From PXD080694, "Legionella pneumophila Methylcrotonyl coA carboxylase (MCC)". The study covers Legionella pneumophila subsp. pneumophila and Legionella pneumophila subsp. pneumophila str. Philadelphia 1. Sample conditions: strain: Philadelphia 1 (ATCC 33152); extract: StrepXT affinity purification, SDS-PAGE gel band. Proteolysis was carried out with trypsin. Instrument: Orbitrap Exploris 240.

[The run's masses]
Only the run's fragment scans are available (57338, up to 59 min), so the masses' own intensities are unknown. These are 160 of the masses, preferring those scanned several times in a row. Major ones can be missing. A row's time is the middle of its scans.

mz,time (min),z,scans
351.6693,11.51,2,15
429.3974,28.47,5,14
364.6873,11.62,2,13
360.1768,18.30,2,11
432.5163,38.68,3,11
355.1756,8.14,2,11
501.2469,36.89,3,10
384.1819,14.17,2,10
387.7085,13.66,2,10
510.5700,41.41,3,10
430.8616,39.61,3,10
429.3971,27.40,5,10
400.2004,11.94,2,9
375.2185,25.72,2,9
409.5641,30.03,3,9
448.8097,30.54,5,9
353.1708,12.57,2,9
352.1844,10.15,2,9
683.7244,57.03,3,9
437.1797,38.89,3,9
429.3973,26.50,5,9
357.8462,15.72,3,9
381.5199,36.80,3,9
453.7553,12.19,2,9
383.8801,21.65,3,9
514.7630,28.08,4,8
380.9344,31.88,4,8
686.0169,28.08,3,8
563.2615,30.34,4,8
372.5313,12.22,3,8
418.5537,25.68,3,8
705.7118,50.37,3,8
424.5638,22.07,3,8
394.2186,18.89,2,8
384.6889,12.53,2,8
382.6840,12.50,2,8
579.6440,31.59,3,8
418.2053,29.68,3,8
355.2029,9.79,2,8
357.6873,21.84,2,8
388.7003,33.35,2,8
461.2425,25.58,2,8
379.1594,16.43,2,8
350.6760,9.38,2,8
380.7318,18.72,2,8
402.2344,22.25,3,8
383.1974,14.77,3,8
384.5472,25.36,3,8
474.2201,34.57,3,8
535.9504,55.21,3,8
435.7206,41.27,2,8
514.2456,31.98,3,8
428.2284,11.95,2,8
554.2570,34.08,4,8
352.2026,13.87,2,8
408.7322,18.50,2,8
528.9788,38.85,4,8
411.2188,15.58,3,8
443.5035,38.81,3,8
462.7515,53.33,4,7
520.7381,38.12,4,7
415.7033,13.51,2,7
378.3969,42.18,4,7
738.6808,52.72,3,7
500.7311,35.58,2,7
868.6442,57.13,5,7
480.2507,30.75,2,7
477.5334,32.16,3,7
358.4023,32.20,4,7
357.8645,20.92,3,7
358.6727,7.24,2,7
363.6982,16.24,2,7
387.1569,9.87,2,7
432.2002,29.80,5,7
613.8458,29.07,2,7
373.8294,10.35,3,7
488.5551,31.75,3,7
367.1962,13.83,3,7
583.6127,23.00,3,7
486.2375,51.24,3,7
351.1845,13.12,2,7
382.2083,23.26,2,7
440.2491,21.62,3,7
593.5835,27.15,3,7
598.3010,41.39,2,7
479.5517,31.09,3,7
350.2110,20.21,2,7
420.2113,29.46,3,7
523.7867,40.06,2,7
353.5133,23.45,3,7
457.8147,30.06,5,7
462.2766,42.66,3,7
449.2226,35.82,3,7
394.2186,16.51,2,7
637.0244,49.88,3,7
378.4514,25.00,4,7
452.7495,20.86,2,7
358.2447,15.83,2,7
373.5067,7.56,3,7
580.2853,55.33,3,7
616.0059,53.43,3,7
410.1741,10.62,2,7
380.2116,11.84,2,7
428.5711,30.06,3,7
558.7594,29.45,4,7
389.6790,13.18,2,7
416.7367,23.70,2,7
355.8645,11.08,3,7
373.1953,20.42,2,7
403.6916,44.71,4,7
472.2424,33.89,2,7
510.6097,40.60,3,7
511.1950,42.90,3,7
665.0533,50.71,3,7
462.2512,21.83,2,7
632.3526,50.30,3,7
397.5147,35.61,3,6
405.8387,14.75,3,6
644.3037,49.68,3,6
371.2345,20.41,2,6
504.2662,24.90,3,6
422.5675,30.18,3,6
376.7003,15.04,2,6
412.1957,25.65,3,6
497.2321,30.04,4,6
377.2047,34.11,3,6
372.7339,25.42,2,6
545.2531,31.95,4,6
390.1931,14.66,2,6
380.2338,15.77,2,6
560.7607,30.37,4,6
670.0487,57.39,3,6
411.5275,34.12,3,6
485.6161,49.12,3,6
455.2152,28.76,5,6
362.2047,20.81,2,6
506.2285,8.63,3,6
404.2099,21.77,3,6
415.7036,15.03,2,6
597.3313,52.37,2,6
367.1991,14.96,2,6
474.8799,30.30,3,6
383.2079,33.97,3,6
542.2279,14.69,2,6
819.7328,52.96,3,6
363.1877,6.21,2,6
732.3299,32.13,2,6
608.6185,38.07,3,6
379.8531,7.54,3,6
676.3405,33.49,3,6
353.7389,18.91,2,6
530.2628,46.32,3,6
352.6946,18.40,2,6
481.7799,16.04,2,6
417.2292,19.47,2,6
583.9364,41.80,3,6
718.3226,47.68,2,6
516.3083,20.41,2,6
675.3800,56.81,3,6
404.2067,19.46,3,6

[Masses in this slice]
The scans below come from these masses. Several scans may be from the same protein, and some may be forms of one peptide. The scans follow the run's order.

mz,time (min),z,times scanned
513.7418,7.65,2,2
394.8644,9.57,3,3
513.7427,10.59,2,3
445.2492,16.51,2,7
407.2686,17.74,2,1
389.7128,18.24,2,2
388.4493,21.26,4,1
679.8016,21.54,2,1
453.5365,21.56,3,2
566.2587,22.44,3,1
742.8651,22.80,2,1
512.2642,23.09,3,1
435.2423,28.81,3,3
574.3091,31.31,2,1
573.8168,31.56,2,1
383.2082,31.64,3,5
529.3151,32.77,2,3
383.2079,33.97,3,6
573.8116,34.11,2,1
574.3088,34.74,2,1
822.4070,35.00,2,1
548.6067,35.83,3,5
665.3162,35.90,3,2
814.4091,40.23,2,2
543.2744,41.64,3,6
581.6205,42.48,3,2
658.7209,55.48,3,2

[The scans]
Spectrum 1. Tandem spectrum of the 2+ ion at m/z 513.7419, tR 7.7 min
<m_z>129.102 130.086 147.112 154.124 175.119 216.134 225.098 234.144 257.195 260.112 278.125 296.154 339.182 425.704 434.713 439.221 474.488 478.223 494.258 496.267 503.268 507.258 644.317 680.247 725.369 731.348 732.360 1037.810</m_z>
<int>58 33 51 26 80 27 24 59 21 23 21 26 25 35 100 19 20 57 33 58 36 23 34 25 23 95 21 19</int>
Candidate peptides:
* ASHSHC[+57.0215]LSK: 99%
Fragment ions: y(1) = 147.11 | y(2) = 234.14 | y(4) = 507.26 | y(5) = 644.32 | y(6) = 731.35 | y(8)++ = 478.22 | y(1)-H2O = 129.10 | y(1)-NH3 = 130.09 | y(2)-H2O = 216.13 | y(7)-H2O++ = 425.70 | b(3)-H2O = 278.13 | internal SH = 225.10

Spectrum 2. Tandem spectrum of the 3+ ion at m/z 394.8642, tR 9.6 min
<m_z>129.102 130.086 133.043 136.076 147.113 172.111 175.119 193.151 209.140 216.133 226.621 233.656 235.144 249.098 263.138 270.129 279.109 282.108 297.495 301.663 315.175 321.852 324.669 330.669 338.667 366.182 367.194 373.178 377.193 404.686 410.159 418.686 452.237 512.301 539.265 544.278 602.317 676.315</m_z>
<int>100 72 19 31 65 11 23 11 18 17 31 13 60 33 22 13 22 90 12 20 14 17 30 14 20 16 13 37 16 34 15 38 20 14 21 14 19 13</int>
Candidate peptides:
* RASHSHC[+57.0215]LSK: 99%
Fragment ions: y(1) = 147.11 | y(6)++ = 366.18 | b(3) = 315.18 | b(4) = 452.24 | b(4)++ = 226.62 | b(5) = 539.27 | b(6) = 676.32 | b(6)++ = 338.67 | b(7)++ = 418.69 | y(1)-H2O = 129.10 | y(1)-NH3 = 130.09 | y(2)-H2O = 216.13 | imm(C(cam)) = 133.04

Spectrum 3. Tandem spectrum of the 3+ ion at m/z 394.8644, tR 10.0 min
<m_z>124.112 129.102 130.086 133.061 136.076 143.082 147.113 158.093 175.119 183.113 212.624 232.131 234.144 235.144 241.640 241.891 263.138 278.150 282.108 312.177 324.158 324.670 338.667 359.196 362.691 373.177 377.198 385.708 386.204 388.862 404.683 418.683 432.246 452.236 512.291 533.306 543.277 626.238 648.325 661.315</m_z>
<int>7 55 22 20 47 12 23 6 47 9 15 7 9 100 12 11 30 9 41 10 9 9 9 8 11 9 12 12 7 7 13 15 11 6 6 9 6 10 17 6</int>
Same precursor as scan 2 and at about the same time. Recurring here: scan 2's b(4), b(6)++, b(7)++ and y(1).
Candidate peptides:
* RASHSHC[+57.0215]LSK: 90%
Fragment ions: y(1) = 147.11 | y(2) = 234.14 | b(3)++ = 158.09 | b(4) = 452.24 | b(6)++ = 338.67 | b(7)++ = 418.68 | y(1)-H2O = 129.10 | y(1)-NH3 = 130.09 | prec-H2O+++ = 388.86

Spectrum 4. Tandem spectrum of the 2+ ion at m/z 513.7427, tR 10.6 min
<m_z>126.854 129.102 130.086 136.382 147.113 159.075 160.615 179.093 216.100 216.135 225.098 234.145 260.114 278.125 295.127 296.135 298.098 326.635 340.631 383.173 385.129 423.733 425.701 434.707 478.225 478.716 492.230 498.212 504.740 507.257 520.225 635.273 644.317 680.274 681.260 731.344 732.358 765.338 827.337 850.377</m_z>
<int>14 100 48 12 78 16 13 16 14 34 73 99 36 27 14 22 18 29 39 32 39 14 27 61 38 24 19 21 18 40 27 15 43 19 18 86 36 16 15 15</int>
Same precursor as scan 1, but 3 min later. Shared peaks include that scan's y(1), y(2), y(4), y(5), y(6) and y(8)++.
Candidate peptides:
* ASHSHC[+57.0215]LSK: 99%
Fragment ions: y(1) = 147.11 | y(2) = 234.15 | y(4) = 507.26 | y(5) = 644.32 | y(6) = 731.34 | y(7)++ = 434.71 | y(8)++ = 478.23 | b(2) = 159.08 | b(3) = 296.14 | b(4) = 383.17 | b(5) = 520.23 | b(6)++ = 340.63 | y(1)-H2O = 129.10 | y(1)-NH3 = 130.09 | y(2)-H2O = 216.14 | y(7)-H2O++ = 425.70 | b(3)-H2O = 278.13 | a(5) = 492.23 | prec-H2O++ = 504.74 | internal SH = 225.10 | internal HC[+57.0215] = 298.10 | internal SHC[+57.0215] = 385.13 | internal SHC[+57.0215]L = 498.21

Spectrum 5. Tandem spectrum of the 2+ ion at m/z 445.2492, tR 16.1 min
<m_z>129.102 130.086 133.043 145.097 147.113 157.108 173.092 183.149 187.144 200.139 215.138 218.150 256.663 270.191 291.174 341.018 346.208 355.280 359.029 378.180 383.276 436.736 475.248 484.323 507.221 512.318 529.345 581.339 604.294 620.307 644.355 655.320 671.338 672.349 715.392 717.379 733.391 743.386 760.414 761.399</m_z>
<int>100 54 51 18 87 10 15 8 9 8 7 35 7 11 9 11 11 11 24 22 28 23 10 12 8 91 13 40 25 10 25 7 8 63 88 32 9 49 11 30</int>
Candidate peptides:
* RIIEC[+57.0215]AK: 99%
Fragment ions: y(1) = 147.11 | y(2) = 218.15 | y(3) = 378.18 | y(4) = 507.22 | y(5) = 620.31 | y(6) = 733.39 | b(2) = 270.19 | b(3) = 383.28 | b(4) = 512.32 | b(4)++ = 256.66 | b(5) = 672.35 | b(6) = 743.39 | y(1)-H2O = 129.10 | y(1)-NH3 = 130.09 | y(2)-H2O = 200.14 | b(5)-NH3 = 655.32 | a(3) = 355.28 | a(4) = 484.32 | a(5) = 644.36 | a(6) = 715.39 | prec-NH3++ = 436.74 | imm(C(cam)) = 133.04

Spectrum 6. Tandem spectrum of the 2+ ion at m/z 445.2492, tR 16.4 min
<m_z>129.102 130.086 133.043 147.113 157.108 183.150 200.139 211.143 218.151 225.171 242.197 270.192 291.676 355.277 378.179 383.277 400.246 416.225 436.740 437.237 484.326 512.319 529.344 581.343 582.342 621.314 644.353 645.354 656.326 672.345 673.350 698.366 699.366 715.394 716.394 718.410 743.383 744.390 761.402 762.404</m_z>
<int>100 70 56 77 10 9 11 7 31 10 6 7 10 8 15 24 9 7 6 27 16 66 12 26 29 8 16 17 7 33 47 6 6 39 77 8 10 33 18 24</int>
The same precursor as scan 5 and at about the same time. Recurring here: that scan's b(2), b(3), b(4), b(5), b(6), y(1), y(2) and y(3).
Candidate peptides:
* RIIEC[+57.0215]AK: 98%
Fragment ions: y(1) = 147.11 | y(2) = 218.15 | y(3) = 378.18 | b(2) = 270.19 | b(3) = 383.28 | b(4) = 512.32 | b(5) = 672.35 | b(6) = 743.38 | y(1)-H2O = 129.10 | y(1)-NH3 = 130.09 | y(2)-H2O = 200.14 | a(2) = 242.20 | a(3) = 355.28 | a(4) = 484.33 | a(5) = 644.35 | a(6) = 715.39 | prec-NH3++ = 436.74 | imm(C(cam)) = 133.04

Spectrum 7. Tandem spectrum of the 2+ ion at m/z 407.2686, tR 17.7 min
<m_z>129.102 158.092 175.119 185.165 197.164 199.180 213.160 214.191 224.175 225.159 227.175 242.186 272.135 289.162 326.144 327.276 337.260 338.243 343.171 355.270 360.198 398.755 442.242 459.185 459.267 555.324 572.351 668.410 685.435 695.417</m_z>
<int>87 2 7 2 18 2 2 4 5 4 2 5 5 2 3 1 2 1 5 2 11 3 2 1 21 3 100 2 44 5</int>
Candidate peptides:
* KILVANR: 99%
Fragment ions: y(1) = 175.12 | y(2) = 289.16 | y(3) = 360.20 | y(4) = 459.27 | y(5) = 572.35 | y(6) = 685.44 | b(2) = 242.19 | b(3) = 355.27 | y(1)-NH3 = 158.09 | y(2)-NH3 = 272.14 | y(3)-NH3 = 343.17 | y(4)-NH3 = 442.24 | y(5)-NH3 = 555.32 | y(6)-NH3 = 668.41 | b(2)-H2O = 224.18 | b(2)-NH3 = 225.16 | b(3)-H2O = 337.26 | b(3)-NH3 = 338.24 | a(2) = 214.19 | a(3) = 327.28 | prec-NH3++ = 398.76 | internal LV-CO = 185.17 | internal IL-CO = 199.18 | internal LV = 213.16 | internal IL = 227.18

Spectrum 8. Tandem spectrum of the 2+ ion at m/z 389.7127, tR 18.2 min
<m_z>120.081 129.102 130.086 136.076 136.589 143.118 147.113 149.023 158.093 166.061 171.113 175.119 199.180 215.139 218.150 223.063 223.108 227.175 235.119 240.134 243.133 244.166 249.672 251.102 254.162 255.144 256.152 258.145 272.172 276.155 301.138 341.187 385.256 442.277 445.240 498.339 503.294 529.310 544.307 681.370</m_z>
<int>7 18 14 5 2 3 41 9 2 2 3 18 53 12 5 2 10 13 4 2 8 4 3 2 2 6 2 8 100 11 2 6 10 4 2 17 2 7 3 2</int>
Candidate peptides:
* PHVSNPK: 99%
Fragment ions: y(1) = 147.11 | y(2) = 244.17 | y(4) = 445.24 | y(5) = 544.31 | y(6) = 681.37 | y(6)++ = 341.19 | b(2) = 235.12 | y(1)-H2O = 129.10 | y(1)-NH3 = 130.09

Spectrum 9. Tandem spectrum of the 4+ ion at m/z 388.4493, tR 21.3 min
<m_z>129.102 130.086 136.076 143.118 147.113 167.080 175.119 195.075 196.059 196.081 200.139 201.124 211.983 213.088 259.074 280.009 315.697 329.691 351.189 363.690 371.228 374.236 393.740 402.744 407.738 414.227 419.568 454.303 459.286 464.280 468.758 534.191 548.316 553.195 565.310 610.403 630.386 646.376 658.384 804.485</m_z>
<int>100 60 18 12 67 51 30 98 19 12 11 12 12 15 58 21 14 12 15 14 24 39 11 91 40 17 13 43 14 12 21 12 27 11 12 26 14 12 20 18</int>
Candidate peptides:
* EM[+15.9949]EGGNIGHRPPLK: 90%
Fragment ions: y(1) = 147.11 | y(4) = 454.30 | y(5) = 610.40 | y(6)++ = 374.24 | y(7) = 804.49 | y(7)++ = 402.74 | y(8)++ = 459.29 | y(1)-H2O = 129.10 | y(1)-NH3 = 130.09 | b(2)-CH4SO = 213.09 | b(2)-H2O = 259.07 | internal GHR = 351.19

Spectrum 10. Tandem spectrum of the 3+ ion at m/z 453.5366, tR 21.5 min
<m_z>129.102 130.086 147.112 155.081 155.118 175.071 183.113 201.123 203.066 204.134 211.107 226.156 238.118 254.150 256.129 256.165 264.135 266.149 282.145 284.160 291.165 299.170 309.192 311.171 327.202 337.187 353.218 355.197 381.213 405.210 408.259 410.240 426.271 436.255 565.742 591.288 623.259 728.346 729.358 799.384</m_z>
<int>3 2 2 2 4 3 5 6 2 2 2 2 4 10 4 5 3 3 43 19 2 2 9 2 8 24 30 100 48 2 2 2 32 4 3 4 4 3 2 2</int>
Candidate peptides:
* IDSDEAHWNSGK: 90%
Fragment ions: y(1) = 147.11 | y(2) = 204.13 | y(3) = 291.17 | y(4) = 405.21 | y(5) = 591.29 | y(6) = 728.35 | y(7) = 799.38 | y(10)++ = 565.74 | y(11)++ = 623.26 | y(1)-H2O = 129.10 | y(1)-NH3 = 130.09 | b(2)-H2O = 211.11 | a(2) = 201.12

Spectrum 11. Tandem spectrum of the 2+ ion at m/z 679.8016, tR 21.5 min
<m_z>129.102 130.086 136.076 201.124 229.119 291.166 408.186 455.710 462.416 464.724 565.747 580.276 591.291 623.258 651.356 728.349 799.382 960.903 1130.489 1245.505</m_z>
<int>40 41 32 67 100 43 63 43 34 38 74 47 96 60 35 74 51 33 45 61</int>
The same neutral mass as scan 10, at another charge and at about the same time. Shared peaks include scan 10's y(3), y(5), y(6), y(7), y(10)++ and y(11)++.
Candidate peptides:
* IDSDEAHWNSGK: 99%
Fragment ions: y(3) = 291.17 | y(5) = 591.29 | y(6) = 728.35 | y(7) = 799.38 | y(8)++ = 464.72 | y(10) = 1130.49 | y(10)++ = 565.75 | y(11) = 1245.51 | y(11)++ = 623.26 | b(2) = 229.12 | y(1)-H2O = 129.10 | y(1)-NH3 = 130.09 | y(8)-H2O++ = 455.71 | a(2) = 201.12

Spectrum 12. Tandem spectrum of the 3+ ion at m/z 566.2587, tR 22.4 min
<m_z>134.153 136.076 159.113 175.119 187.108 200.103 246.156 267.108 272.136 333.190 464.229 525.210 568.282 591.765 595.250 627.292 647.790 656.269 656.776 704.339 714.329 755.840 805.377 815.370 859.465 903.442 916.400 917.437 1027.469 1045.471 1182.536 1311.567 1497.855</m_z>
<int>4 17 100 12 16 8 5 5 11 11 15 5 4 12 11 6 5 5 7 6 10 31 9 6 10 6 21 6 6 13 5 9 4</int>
Candidate peptides:
* SVAQEHETTSYMASR: 99%
Fragment ions: y(1) = 175.12 | y(3) = 333.19 | y(4) = 464.23 | y(5) = 627.29 | y(6) = 714.33 | y(7) = 815.37 | y(9) = 1045.47 | y(10) = 1182.54 | y(10)++ = 591.77 | y(11) = 1311.57 | y(13)++ = 755.84 | y(14)++ = 805.38 | b(2) = 187.11 | y(9)-H2O = 1027.47 | a(2) = 159.11 | internal AQ = 200.10 | internal EH = 267.11 | imm(Y) = 136.08

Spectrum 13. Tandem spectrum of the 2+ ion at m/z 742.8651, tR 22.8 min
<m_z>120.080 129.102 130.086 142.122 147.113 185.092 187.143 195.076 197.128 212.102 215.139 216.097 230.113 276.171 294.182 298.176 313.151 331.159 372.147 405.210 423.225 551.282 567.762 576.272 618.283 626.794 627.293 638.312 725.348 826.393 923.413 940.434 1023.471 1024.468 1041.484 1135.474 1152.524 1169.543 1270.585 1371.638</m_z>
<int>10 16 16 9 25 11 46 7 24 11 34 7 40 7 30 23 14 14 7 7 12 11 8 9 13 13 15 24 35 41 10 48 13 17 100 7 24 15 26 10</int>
Candidate peptides:
* LTTQTNTSSQEFK: 75%
Fragment ions: y(1) = 147.11 | y(2) = 294.18 | y(3) = 423.23 | y(4) = 551.28 | y(5) = 638.31 | y(6) = 725.35 | y(7) = 826.39 | y(8) = 940.43 | y(9) = 1041.48 | y(10) = 1169.54 | y(11) = 1270.59 | y(12) = 1371.64 | b(2) = 215.14 | y(1)-H2O = 129.10 | y(1)-NH3 = 130.09 | y(2)-H2O = 276.17 | y(3)-H2O = 405.21 | y(8)-NH3 = 923.41 | y(9)-H2O = 1023.47 | y(10)-NH3 = 1152.52 | y(10)-H2O++ = 576.27 | y(11)-H2O++ = 626.79 | b(2)-H2O = 197.13 | b(3)-H2O = 298.18 | a(2) = 187.14 | internal TQ-H2O = 212.10 | internal TN = 216.10 | internal TQ = 230.11 | internal TTQ-H2O = 313.15 | internal TTQ = 331.16 | imm(F) = 120.08 | y(11)-H2O++ 13C = 627.29

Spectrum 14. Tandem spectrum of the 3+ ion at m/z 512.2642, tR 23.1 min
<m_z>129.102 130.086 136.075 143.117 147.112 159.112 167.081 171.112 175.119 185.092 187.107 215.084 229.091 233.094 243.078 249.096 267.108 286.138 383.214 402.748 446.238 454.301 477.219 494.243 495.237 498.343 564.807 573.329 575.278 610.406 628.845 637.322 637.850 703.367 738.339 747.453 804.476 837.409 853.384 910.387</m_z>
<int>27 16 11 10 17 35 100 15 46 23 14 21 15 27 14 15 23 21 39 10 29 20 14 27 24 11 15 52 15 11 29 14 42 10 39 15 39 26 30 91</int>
Relative to scan 9, the neutral mass is about 16.00 Da lighter. The peaks in common include scan 9's y(1), y(4), y(5), y(7) and y(7)++.
Candidate peptides:
* EMEGGNIGHRPPLK: 99%
Fragment ions: y(1) = 147.11 | y(4) = 454.30 | y(5) = 610.41 | y(6) = 747.45 | y(7) = 804.48 | y(7)++ = 402.75 | y(11)++ = 573.33 | y(12)++ = 637.85 | y(13)++ = 703.37 | y(1)-H2O = 129.10 | y(1)-NH3 = 130.09 | y(11)-NH3++ = 564.81 | y(12)-H2O++ = 628.85 | b(2)-H2O = 243.08 | a(2) = 233.09 | internal GGN = 229.09

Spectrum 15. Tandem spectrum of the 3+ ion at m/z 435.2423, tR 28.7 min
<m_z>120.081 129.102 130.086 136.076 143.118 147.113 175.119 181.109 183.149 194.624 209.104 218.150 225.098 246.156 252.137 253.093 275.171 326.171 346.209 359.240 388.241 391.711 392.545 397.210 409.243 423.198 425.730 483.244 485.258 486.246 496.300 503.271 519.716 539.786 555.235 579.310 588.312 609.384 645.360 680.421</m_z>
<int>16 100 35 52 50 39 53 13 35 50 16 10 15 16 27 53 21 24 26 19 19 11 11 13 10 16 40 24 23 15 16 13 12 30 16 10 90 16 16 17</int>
Candidate peptides:
* KPLDAYLN[+0.9840]GRR: 99%
Fragment ions: y(1) = 175.12 | y(3) = 388.24 | y(3)++ = 194.62 | y(4) = 503.27 | y(4)++ = 252.14 | y(7)++ = 425.73 | y(8)++ = 483.24 | y(9)++ = 539.79 | y(10)++ = 588.31 | y(10)+++ = 392.55 | y(4)-H2O = 485.26 | y(4)-NH3 = 486.25 | y(10)-H2O++ = 579.31 | internal PLD = 326.17 | internal PLDA = 397.21 | imm(Y) = 136.08

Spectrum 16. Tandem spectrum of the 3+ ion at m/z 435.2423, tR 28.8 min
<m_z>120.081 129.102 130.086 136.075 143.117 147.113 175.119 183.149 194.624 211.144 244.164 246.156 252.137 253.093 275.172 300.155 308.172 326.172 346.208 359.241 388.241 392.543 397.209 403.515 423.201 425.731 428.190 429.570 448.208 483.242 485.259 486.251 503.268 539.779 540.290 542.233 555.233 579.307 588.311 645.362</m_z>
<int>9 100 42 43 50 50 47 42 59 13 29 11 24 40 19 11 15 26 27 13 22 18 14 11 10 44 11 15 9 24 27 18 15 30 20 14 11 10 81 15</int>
Same precursor as scan 15 and at about the same time. Shared peaks include that scan's y(3), y(3)++, y(4), y(4)++, y(7)++, y(8)++, y(10)++ and y(10)+++.
Candidate peptides:
* KPLDAYLN[+0.9840]GRR: 99%
Fragment ions: y(1) = 175.12 | y(3) = 388.24 | y(3)++ = 194.62 | y(4) = 503.27 | y(4)++ = 252.14 | y(7)++ = 425.73 | y(8)++ = 483.24 | y(10)++ = 588.31 | y(10)+++ = 392.54 | y(4)-H2O = 485.26 | y(10)-H2O++ = 579.31 | prec-NH3+++ = 429.57 | internal LDA = 300.16 | internal PLD = 326.17 | internal PLDA = 397.21 | imm(Y) = 136.08

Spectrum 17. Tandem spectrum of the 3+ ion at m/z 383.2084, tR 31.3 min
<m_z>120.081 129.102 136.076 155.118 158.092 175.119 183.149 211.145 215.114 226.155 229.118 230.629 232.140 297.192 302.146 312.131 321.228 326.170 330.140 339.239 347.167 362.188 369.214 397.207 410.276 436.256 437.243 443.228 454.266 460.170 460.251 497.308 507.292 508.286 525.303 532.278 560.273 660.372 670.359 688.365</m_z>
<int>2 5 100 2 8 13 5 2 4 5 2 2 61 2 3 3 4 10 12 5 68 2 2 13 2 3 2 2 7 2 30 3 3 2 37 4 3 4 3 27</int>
Compared with scan 15, the neutral mass is about 156.10 Da lighter. The peaks in common include scan 15's y(1). Shifted by that mass: that scan's y(3) to 232.14 (y(2) here), y(4) to 347.17 (y(3) here).
Candidate peptides:
* KPLDAYLN[+0.9840]GR: 99%
Fragment ions: y(1) = 175.12 | y(2) = 232.14 | y(3) = 347.17 | y(4) = 460.25 | y(4)++ = 230.63 | b(2) = 226.16 | b(3) = 339.24 | b(4) = 454.27 | b(5) = 525.30 | b(6) = 688.37 | y(1)-NH3 = 158.09 | y(2)-NH3 = 215.11 | y(3)-NH3 = 330.14 | y(4)-NH3 = 443.23 | b(3)-H2O = 321.23 | b(4)-H2O = 436.26 | b(4)-NH3 = 437.24 | b(5)-H2O = 507.29 | b(6)-H2O = 670.36 | a(5) = 497.31 | a(6) = 660.37 | internal PL-CO = 183.15 | internal PL = 211.15 | internal LD = 229.12 | internal PLD = 326.17 | internal PLDA = 397.21 | internal PLDAY = 560.27 | imm(Y) = 136.08

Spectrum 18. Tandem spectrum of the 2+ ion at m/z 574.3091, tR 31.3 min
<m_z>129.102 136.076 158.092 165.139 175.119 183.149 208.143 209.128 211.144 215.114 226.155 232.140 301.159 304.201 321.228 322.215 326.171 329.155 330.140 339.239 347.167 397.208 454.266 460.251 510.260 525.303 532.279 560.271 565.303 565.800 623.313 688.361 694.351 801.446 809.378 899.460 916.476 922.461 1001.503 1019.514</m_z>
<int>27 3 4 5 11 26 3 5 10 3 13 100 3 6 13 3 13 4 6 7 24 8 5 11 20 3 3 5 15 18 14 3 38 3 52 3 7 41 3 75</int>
Same neutral mass as scan 17, in a different charge state and at about the same time. Recurring here: that scan's b(3), b(4), b(5), b(6), y(1), y(2), y(3) and y(4).
Candidate peptides:
* KPLDAYLN[+0.9840]GR: 99%
Fragment ions: y(1) = 175.12 | y(2) = 232.14 | y(3) = 347.17 | y(4) = 460.25 | y(5) = 623.31 | y(6) = 694.35 | y(7) = 809.38 | y(8) = 922.46 | y(9) = 1019.51 | y(9)++ = 510.26 | b(2) = 226.16 | b(3) = 339.24 | b(4) = 454.27 | b(5) = 525.30 | b(6) = 688.36 | b(7) = 801.45 | b(8) = 916.48 | y(1)-NH3 = 158.09 | y(2)-NH3 = 215.11 | y(3)-H2O = 329.16 | y(3)-NH3 = 330.14 | y(9)-H2O = 1001.50 | b(2)-H2O = 208.14 | b(2)-NH3 = 209.13 | b(3)-H2O = 321.23 | b(3)-NH3 = 322.22 | prec-H2O++ = 565.30 | prec-NH3++ = 565.80 | internal PL-CO = 183.15 | internal PL = 211.14 | internal PLD = 326.17 | internal PLDA = 397.21 | internal PLDAY = 560.27 | imm(Y) = 136.08

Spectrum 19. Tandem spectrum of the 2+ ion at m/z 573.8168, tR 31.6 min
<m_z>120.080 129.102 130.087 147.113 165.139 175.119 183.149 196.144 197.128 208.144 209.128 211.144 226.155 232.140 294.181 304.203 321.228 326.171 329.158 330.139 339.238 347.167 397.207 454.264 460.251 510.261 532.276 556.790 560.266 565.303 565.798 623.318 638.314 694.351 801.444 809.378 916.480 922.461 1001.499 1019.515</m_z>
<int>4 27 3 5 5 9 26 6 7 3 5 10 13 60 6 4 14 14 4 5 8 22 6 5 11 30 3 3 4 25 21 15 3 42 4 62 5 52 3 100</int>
Compared with scan 17, the neutral mass is about 0.98 Da lighter. Recurring here: that scan's b(2), b(3), b(4), y(1) and y(2).
Candidate peptides:
* KPLDAYLNGR: 99%
Fragment ions: y(1) = 175.12 | y(2) = 232.14 | b(2) = 226.16 | b(3) = 339.24 | b(4) = 454.26 | b(7) = 801.44 | y(3)-NH3 = 329.16 | y(9)-NH3 = 1001.50 | b(2)-H2O = 208.14 | b(2)-NH3 = 209.13 | b(3)-H2O = 321.23 | prec-NH3++ = 565.30 | internal PLD = 326.17 | internal PLDA = 397.21 | internal PLDAY = 560.27

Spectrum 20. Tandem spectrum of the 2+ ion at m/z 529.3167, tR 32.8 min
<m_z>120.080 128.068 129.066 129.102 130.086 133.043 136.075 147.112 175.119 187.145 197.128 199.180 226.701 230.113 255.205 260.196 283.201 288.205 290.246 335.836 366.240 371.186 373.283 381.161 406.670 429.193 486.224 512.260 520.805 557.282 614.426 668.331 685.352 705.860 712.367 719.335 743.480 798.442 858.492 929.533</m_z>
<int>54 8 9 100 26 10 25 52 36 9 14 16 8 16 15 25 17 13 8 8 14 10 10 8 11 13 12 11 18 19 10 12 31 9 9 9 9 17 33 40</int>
Candidate peptides:
* KADELQILK: 99%
Fragment ions: y(1) = 147.11 | y(2) = 260.20 | y(3) = 373.28 | y(5) = 614.43 | y(6) = 743.48 | y(7) = 858.49 | y(8) = 929.53 | b(6) = 685.35 | b(7) = 798.44 | y(1)-H2O = 129.10 | y(1)-NH3 = 130.09 | b(6)-NH3 = 668.33 | prec-NH3++ = 520.81 | internal DELQ = 486.22

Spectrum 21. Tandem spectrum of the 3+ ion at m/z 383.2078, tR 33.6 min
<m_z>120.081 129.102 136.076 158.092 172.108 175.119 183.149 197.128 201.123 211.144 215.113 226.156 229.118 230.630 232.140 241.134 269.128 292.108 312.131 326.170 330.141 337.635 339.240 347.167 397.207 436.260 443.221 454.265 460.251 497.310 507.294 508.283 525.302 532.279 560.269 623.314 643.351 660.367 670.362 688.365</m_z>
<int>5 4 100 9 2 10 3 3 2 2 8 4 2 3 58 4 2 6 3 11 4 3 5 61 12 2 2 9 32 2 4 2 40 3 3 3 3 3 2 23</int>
The same precursor as scan 17, but 2 min later. Shared peaks include that scan's b(4), b(5), b(6), y(1), y(2), y(3), y(4) and y(4)++.
Candidate peptides:
* KPLDAYLN[+0.9840]GR: 99%
Fragment ions: y(1) = 175.12 | y(2) = 232.14 | y(3) = 347.17 | y(4) = 460.25 | y(4)++ = 230.63 | y(5) = 623.31 | b(2) = 226.16 | b(3) = 339.24 | b(4) = 454.27 | b(5) = 525.30 | b(6) = 688.37 | y(1)-NH3 = 158.09 | y(2)-NH3 = 215.11 | y(3)-NH3 = 330.14 | y(4)-NH3 = 443.22 | b(5)-H2O = 507.29 | b(6)-H2O = 670.36 | a(5) = 497.31 | a(6) = 660.37 | internal PL-CO = 183.15 | internal LD-CO = 201.12 | internal PL = 211.14 | internal LD = 229.12 | internal PLD = 326.17 | internal PLDA = 397.21 | internal PLDAY = 560.27 | imm(Y) = 136.08

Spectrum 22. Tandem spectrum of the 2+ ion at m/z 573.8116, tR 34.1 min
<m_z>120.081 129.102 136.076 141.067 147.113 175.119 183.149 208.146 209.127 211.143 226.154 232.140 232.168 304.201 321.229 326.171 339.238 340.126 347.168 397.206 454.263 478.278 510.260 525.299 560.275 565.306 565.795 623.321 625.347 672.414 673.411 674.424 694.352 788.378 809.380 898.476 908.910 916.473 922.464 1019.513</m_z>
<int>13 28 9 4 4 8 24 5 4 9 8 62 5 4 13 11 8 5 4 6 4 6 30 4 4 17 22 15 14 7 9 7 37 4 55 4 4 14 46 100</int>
The same precursor as scan 19, but 3 min later. The peaks in common include scan 19's b(2), b(3), b(4), y(1) and y(2).
Candidate peptides:
* KPLDAYLNGR: 90%
Fragment ions: y(1) = 175.12 | y(2) = 232.14 | b(2) = 226.15 | b(3) = 339.24 | b(4) = 454.26 | b(5) = 525.30 | b(2)-H2O = 208.15 | b(2)-NH3 = 209.13 | b(3)-H2O = 321.23 | b(8)-NH3 = 898.48 | prec-NH3++ = 565.31 | internal PLD = 326.17 | internal PLDA = 397.21 | imm(Y) = 136.08

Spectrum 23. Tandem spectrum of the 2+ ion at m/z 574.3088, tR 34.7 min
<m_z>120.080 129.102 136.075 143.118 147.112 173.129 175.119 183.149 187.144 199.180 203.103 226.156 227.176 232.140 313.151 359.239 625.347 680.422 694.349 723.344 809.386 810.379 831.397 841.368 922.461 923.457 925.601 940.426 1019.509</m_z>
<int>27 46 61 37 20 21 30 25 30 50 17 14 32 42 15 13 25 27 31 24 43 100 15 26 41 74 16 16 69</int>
The same neutral mass as scan 17, at another charge, but 3 min later. Recurring here: scan 17's b(2), y(1) and y(2).
Candidate peptides:
* KPLDAYLN[+0.9840]GR: 98%
Fragment ions: y(1) = 175.12 | y(2) = 232.14 | y(6) = 694.35 | y(7) = 809.39 | y(8) = 922.46 | y(9) = 1019.51 | b(2) = 226.16 | imm(Y) = 136.08

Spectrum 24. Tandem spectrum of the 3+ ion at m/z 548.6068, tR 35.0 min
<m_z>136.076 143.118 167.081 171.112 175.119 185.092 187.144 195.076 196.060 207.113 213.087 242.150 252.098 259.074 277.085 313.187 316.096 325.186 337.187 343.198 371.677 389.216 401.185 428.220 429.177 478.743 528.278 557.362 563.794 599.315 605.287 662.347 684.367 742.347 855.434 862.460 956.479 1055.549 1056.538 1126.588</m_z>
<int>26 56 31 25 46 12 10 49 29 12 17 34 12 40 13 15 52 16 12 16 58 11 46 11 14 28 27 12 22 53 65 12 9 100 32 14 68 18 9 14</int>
Candidate peptides:
* EM[+15.9949]GIAAVTIHSEVDR: 99%
Fragment ions: y(1) = 175.12 | y(3) = 389.22 | y(5) = 605.29 | y(6) = 742.35 | y(6)++ = 371.68 | y(7) = 855.43 | y(7)++ = 428.22 | y(8) = 956.48 | y(8)++ = 478.74 | y(9) = 1055.55 | y(9)++ = 528.28 | y(10) = 1126.59 | y(10)++ = 563.79 | y(11)++ = 599.32 | y(13)++ = 684.37 | b(2) = 277.09 | b(2)-CH4SO = 213.09 | b(2)-H2O = 259.07 | b(3)-H2O = 316.10 | b(4)-H2O = 429.18 | internal GI-CO = 143.12 | internal GI = 171.11 | internal GIA = 242.15 | internal GIAA = 313.19 | internal AAVT = 343.20

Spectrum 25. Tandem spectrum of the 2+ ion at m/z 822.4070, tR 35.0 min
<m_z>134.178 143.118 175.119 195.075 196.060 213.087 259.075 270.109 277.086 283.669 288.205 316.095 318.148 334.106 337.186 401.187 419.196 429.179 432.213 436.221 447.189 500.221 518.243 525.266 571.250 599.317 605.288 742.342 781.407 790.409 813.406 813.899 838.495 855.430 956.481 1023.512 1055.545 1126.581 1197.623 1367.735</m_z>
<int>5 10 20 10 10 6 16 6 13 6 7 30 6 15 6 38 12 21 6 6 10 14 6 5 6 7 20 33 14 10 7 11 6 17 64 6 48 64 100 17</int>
Same neutral mass as scan 24, at another charge and at about the same time. The peaks in common include that scan's y(1), y(5), y(6), y(7), y(8), y(9), y(10) and y(11)++.
Candidate peptides:
* EM[+15.9949]GIAAVTIHSEVDR: 99%
Fragment ions: y(1) = 175.12 | y(5) = 605.29 | y(6) = 742.34 | y(7) = 855.43 | y(8) = 956.48 | y(9) = 1055.55 | y(10) = 1126.58 | y(11) = 1197.62 | y(11)++ = 599.32 | y(13) = 1367.74 | b(2) = 277.09 | b(3) = 334.11 | b(4) = 447.19 | b(2)-CH4SO = 213.09 | b(2)-H2O = 259.08 | b(3)-CH4SO = 270.11 | b(3)-H2O = 316.10 | b(4)-H2O = 429.18 | b(5)-H2O = 500.22 | b(6)-CH4SO = 525.27 | b(6)-H2O = 571.25 | a(4) = 419.20 | prec-CH4SO++ = 790.41 | prec-H2O++ = 813.41 | prec-NH3++ = 813.90 | internal M[+15.9949]GI = 318.15

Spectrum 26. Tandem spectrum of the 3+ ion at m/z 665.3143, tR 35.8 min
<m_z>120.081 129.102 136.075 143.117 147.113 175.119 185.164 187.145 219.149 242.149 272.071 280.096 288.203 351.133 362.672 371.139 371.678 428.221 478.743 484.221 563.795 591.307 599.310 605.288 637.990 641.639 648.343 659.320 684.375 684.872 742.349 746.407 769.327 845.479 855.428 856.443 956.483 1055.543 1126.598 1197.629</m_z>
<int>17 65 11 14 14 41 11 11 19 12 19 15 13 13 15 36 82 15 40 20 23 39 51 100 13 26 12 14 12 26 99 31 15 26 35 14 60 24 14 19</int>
Relative to scan 25, this peptide measures about 350.12 Da heavier. Recurring here: that scan's y(5), y(6), y(7), y(8), y(9), y(10), y(11) and y(11)++.
Candidate peptides:
* AC[+47.9847]KEM[+15.9949]GIAAVTIHSEVDR: 75%
Fragment ions: y(1) = 175.12 | y(5) = 605.29 | y(6) = 742.35 | y(6)++ = 371.68 | y(7) = 855.43 | y(7)++ = 428.22 | y(8) = 956.48 | y(8)++ = 478.74 | y(9) = 1055.54 | y(10) = 1126.60 | y(10)++ = 563.80 | y(11) = 1197.63 | y(11)++ = 599.31 | y(13)++ = 684.38 | y(16)+++ = 591.31 | y(17)+++ = 641.64 | b(3) = 351.13 | y(6)-H2O++ = 362.67 | prec-H2O+++ = 659.32 | internal GIA = 242.15 | internal C[+47.9847]K = 280.10

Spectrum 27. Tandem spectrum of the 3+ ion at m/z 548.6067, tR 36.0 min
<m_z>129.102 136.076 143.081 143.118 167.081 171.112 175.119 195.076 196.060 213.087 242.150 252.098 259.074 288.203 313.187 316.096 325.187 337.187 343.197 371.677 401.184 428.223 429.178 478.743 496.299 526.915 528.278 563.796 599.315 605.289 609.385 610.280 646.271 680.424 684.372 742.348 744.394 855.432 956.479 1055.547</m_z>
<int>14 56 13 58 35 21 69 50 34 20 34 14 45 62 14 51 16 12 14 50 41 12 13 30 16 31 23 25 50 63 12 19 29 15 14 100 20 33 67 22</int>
Same precursor as scan 24. Shared peaks include scan 24's y(7)++, y(8), y(8)++, y(9), y(9)++, y(10)++, y(11)++ and y(13)++.
Candidate peptides:
* EM[+15.9949]GIAAVTIHSEVDR: 99%
Fragment ions: y(1) = 175.12 | y(5) = 605.29 | y(6) = 742.35 | y(6)++ = 371.68 | y(7) = 855.43 | y(7)++ = 428.22 | y(8) = 956.48 | y(8)++ = 478.74 | y(9) = 1055.55 | y(9)++ = 528.28 | y(10)++ = 563.80 | y(11)++ = 599.32 | y(13)++ = 684.37 | b(2)-CH4SO = 213.09 | b(2)-H2O = 259.07 | b(3)-H2O = 316.10 | b(4)-H2O = 429.18 | internal AA = 143.08 | internal GI-CO = 143.12 | internal GI = 171.11 | internal GIA = 242.15 | internal GIAA = 313.19 | internal AAVT = 343.20

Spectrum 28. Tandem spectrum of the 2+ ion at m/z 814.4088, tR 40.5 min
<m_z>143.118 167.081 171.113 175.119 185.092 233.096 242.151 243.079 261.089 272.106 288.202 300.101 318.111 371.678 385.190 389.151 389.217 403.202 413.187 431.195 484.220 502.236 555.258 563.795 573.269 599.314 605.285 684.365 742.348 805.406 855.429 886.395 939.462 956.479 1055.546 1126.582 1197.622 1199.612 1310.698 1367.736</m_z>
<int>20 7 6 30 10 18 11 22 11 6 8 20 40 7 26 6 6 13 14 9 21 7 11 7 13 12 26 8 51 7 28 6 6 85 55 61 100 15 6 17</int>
Relative to scan 27, this peptide measures about 16.00 Da lighter. Recurring here: scan 27's y(5), y(6), y(7), y(8), y(9), y(10)++, y(11)++ and y(13)++.
Candidate peptides:
* EMGIAAVTIHSEVDR: 99%
Fragment ions: y(1) = 175.12 | y(3) = 389.22 | y(5) = 605.29 | y(6) = 742.35 | y(7) = 855.43 | y(8) = 956.48 | y(9) = 1055.55 | y(10) = 1126.58 | y(10)++ = 563.80 | y(11) = 1197.62 | y(11)++ = 599.31 | y(12) = 1310.70 | y(13) = 1367.74 | y(13)++ = 684.37 | b(2) = 261.09 | b(3) = 318.11 | b(4) = 431.20 | b(5) = 502.24 | b(6) = 573.27 | b(2)-H2O = 243.08 | b(3)-H2O = 300.10 | b(4)-H2O = 413.19 | b(5)-H2O = 484.22 | b(6)-H2O = 555.26 | a(2) = 233.10 | a(4) = 403.20 | prec-H2O++ = 805.41 | internal GI-CO = 143.12 | internal GI = 171.11 | internal GIA = 242.15

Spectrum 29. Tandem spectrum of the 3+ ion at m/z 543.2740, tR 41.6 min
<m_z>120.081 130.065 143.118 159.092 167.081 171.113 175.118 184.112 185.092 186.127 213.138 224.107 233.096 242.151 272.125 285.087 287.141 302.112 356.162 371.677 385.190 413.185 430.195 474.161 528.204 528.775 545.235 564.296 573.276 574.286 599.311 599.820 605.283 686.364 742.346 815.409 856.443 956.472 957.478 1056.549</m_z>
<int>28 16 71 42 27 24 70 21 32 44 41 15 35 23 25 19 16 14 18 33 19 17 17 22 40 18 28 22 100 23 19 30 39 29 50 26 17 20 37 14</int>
Same neutral mass as scan 28, at another charge. The peaks in common include scan 28's b(6), y(1), y(5), y(6), y(8) and y(11)++.
Candidate peptides:
* EMGIAAVTIHSEVDR: 90%
Fragment ions: y(1) = 175.12 | y(5) = 605.28 | y(6) = 742.35 | y(6)++ = 371.68 | y(8) = 956.47 | y(11)++ = 599.31 | b(6) = 573.28 | b(4)-H2O = 413.19 | a(2) = 233.10 | internal GIA = 242.15

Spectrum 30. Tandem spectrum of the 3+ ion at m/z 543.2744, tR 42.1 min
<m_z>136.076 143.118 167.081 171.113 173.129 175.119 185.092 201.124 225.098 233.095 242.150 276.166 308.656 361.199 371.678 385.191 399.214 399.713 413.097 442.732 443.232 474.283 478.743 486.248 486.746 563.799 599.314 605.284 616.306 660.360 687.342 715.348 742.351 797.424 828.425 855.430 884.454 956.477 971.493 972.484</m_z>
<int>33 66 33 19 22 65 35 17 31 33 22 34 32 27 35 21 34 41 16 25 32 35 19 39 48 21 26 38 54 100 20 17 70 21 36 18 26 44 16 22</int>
Same precursor as scan 29. Recurring here: scan 29's y(1), y(5), y(6), y(6)++, y(8) and y(11)++.
Candidate peptides:
* EMGIAAVTIHSEVDR: 99%
Fragment ions: y(1) = 175.12 | y(5) = 605.28 | y(6) = 742.35 | y(6)++ = 371.68 | y(7) = 855.43 | y(8) = 956.48 | y(8)++ = 478.74 | y(10)++ = 563.80 | y(11)++ = 599.31 | a(2) = 233.10 | internal GIA = 242.15

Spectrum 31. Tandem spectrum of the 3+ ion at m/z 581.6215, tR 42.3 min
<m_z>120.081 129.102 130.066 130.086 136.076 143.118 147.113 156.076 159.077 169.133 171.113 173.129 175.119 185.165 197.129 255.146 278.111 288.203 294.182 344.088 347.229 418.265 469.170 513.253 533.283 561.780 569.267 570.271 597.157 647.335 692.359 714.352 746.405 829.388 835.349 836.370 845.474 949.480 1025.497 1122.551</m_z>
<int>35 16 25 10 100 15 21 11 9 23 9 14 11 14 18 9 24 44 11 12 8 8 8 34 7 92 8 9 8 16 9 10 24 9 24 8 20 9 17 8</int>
Candidate peptides:
* GGYFPVPPVDSSHDIR: 90%
Fragment ions: y(1) = 175.12 | y(2) = 288.20 | y(6) = 714.35 | y(7) = 829.39 | y(9) = 1025.50 | y(9)++ = 513.25 | y(10) = 1122.55 | y(10)++ = 561.78 | b(3) = 278.11 | internal PV-CO = 169.13 | internal PV = 197.13 | internal PVP = 294.18 | imm(F) = 120.08 | imm(Y) = 136.08

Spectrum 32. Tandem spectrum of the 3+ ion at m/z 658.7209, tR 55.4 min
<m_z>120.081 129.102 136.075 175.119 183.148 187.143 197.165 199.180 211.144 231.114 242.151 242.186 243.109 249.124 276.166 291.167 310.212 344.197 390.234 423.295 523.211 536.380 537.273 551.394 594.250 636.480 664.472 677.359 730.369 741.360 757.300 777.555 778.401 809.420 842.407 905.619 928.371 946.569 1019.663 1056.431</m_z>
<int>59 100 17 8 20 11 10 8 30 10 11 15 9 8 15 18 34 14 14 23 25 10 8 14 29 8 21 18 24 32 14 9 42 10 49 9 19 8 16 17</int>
Candidate peptides:
* KIPLVLLQNITGFM[+15.9949]VGSK: 75%
Fragment ions: y(3) = 291.17 | y(4) = 390.23 | y(5) = 537.27 | y(7) = 741.36 | y(8) = 842.41 | b(2) = 242.19 | b(5) = 551.39 | b(6) = 664.47 | b(7) = 777.56 | b(8) = 905.62 | b(9) = 1019.66 | y(1)-H2O = 129.10 | y(7)-CH4SO = 677.36 | a(6) = 636.48 | internal PLV = 310.21 | internal IPLV = 423.30 | internal PLVLL = 536.38 | imm(F) = 120.08

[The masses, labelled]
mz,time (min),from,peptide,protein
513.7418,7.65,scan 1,ASHSHC[+57.0215]LSK,Biotin carboxylase (Q5ZS55)
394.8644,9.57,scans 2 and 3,RASHSHC[+57.0215]LSK,Biotin carboxylase (Q5ZS55)
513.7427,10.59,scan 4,ASHSHC[+57.0215]LSK,Biotin carboxylase (Q5ZS55)
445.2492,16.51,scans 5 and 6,RIIEC[+57.0215]AK,Biotin carboxylase (Q5ZS55)
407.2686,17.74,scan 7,KILVANR,Biotin carboxylase (Q5ZS55)
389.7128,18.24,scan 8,PHVSNPK,glnA
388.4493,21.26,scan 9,EM[+15.9949]EGGNIGHRPPLK,glnA
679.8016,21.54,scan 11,IDSDEAHWNSGK,glnA
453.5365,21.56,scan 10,IDSDEAHWNSGK,glnA
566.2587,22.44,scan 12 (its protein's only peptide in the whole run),SVAQEHETTSYMASR,Beta-ketoacyl-[acyl-carrier-protein] synthase III (A0A129QM27) (rests on one peptide)
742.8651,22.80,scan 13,LTTQTNTSSQEFK (uncertain),-
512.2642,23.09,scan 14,EMEGGNIGHRPPLK,glnA
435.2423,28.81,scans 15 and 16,KPLDAYLN[+0.9840]GRR,Biotin carboxylase (Q5ZS55)
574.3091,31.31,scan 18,KPLDAYLN[+0.9840]GR,Biotin carboxylase (Q5ZS55)
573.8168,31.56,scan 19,KPLDAYLNGR,Biotin carboxylase (Q5ZS55)
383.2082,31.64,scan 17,KPLDAYLN[+0.9840]GR,Biotin carboxylase (Q5ZS55)
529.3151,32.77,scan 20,KADELQILK,glnA
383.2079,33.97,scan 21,KPLDAYLN[+0.9840]GR,Biotin carboxylase (Q5ZS55)
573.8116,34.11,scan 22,KPLDAYLNGR,Biotin carboxylase (Q5ZS55)
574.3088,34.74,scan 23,KPLDAYLN[+0.9840]GR,Biotin carboxylase (Q5ZS55)
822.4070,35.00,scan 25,EM[+15.9949]GIAAVTIHSEVDR,Biotin carboxylase (Q5ZS55)
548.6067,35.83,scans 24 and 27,EM[+15.9949]GIAAVTIHSEVDR,Biotin carboxylase (Q5ZS55)
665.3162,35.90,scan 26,AC[+47.9847]KEM[+15.9949]GIAAVTIHSEVDR (uncertain),"Biotin carboxylase (Q5ZS55), if the peptide is right"
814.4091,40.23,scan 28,EMGIAAVTIHSEVDR,Biotin carboxylase (Q5ZS55)
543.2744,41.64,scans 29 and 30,EMGIAAVTIHSEVDR,Biotin carboxylase (Q5ZS55)
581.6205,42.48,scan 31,GGYFPVPPVDSSHDIR,glnA
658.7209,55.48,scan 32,KIPLVLLQNITGFM[+15.9949]VGSK (uncertain),-

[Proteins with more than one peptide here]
- Scans 1, 2, 3, 4, 5, 6, 7, 15, 16, 17, 18, 19, 21, 22, 23, 24, 25, 27, 28, 29 and 30: 7 peptides of Biotin carboxylase (lpg2664, Q5ZS55). These scans cover residues 4-10, 23-37 and 44-70 of its 471 residues. Scan 26 may belong here too.
- Scans 8, 9, 10, 11, 14, 20 and 31: 5 peptides of Glutamine synthetase (glnA, Q5ZVS6). These scans cover residues 152-193, 232-240 and 347-353 of its 469 residues.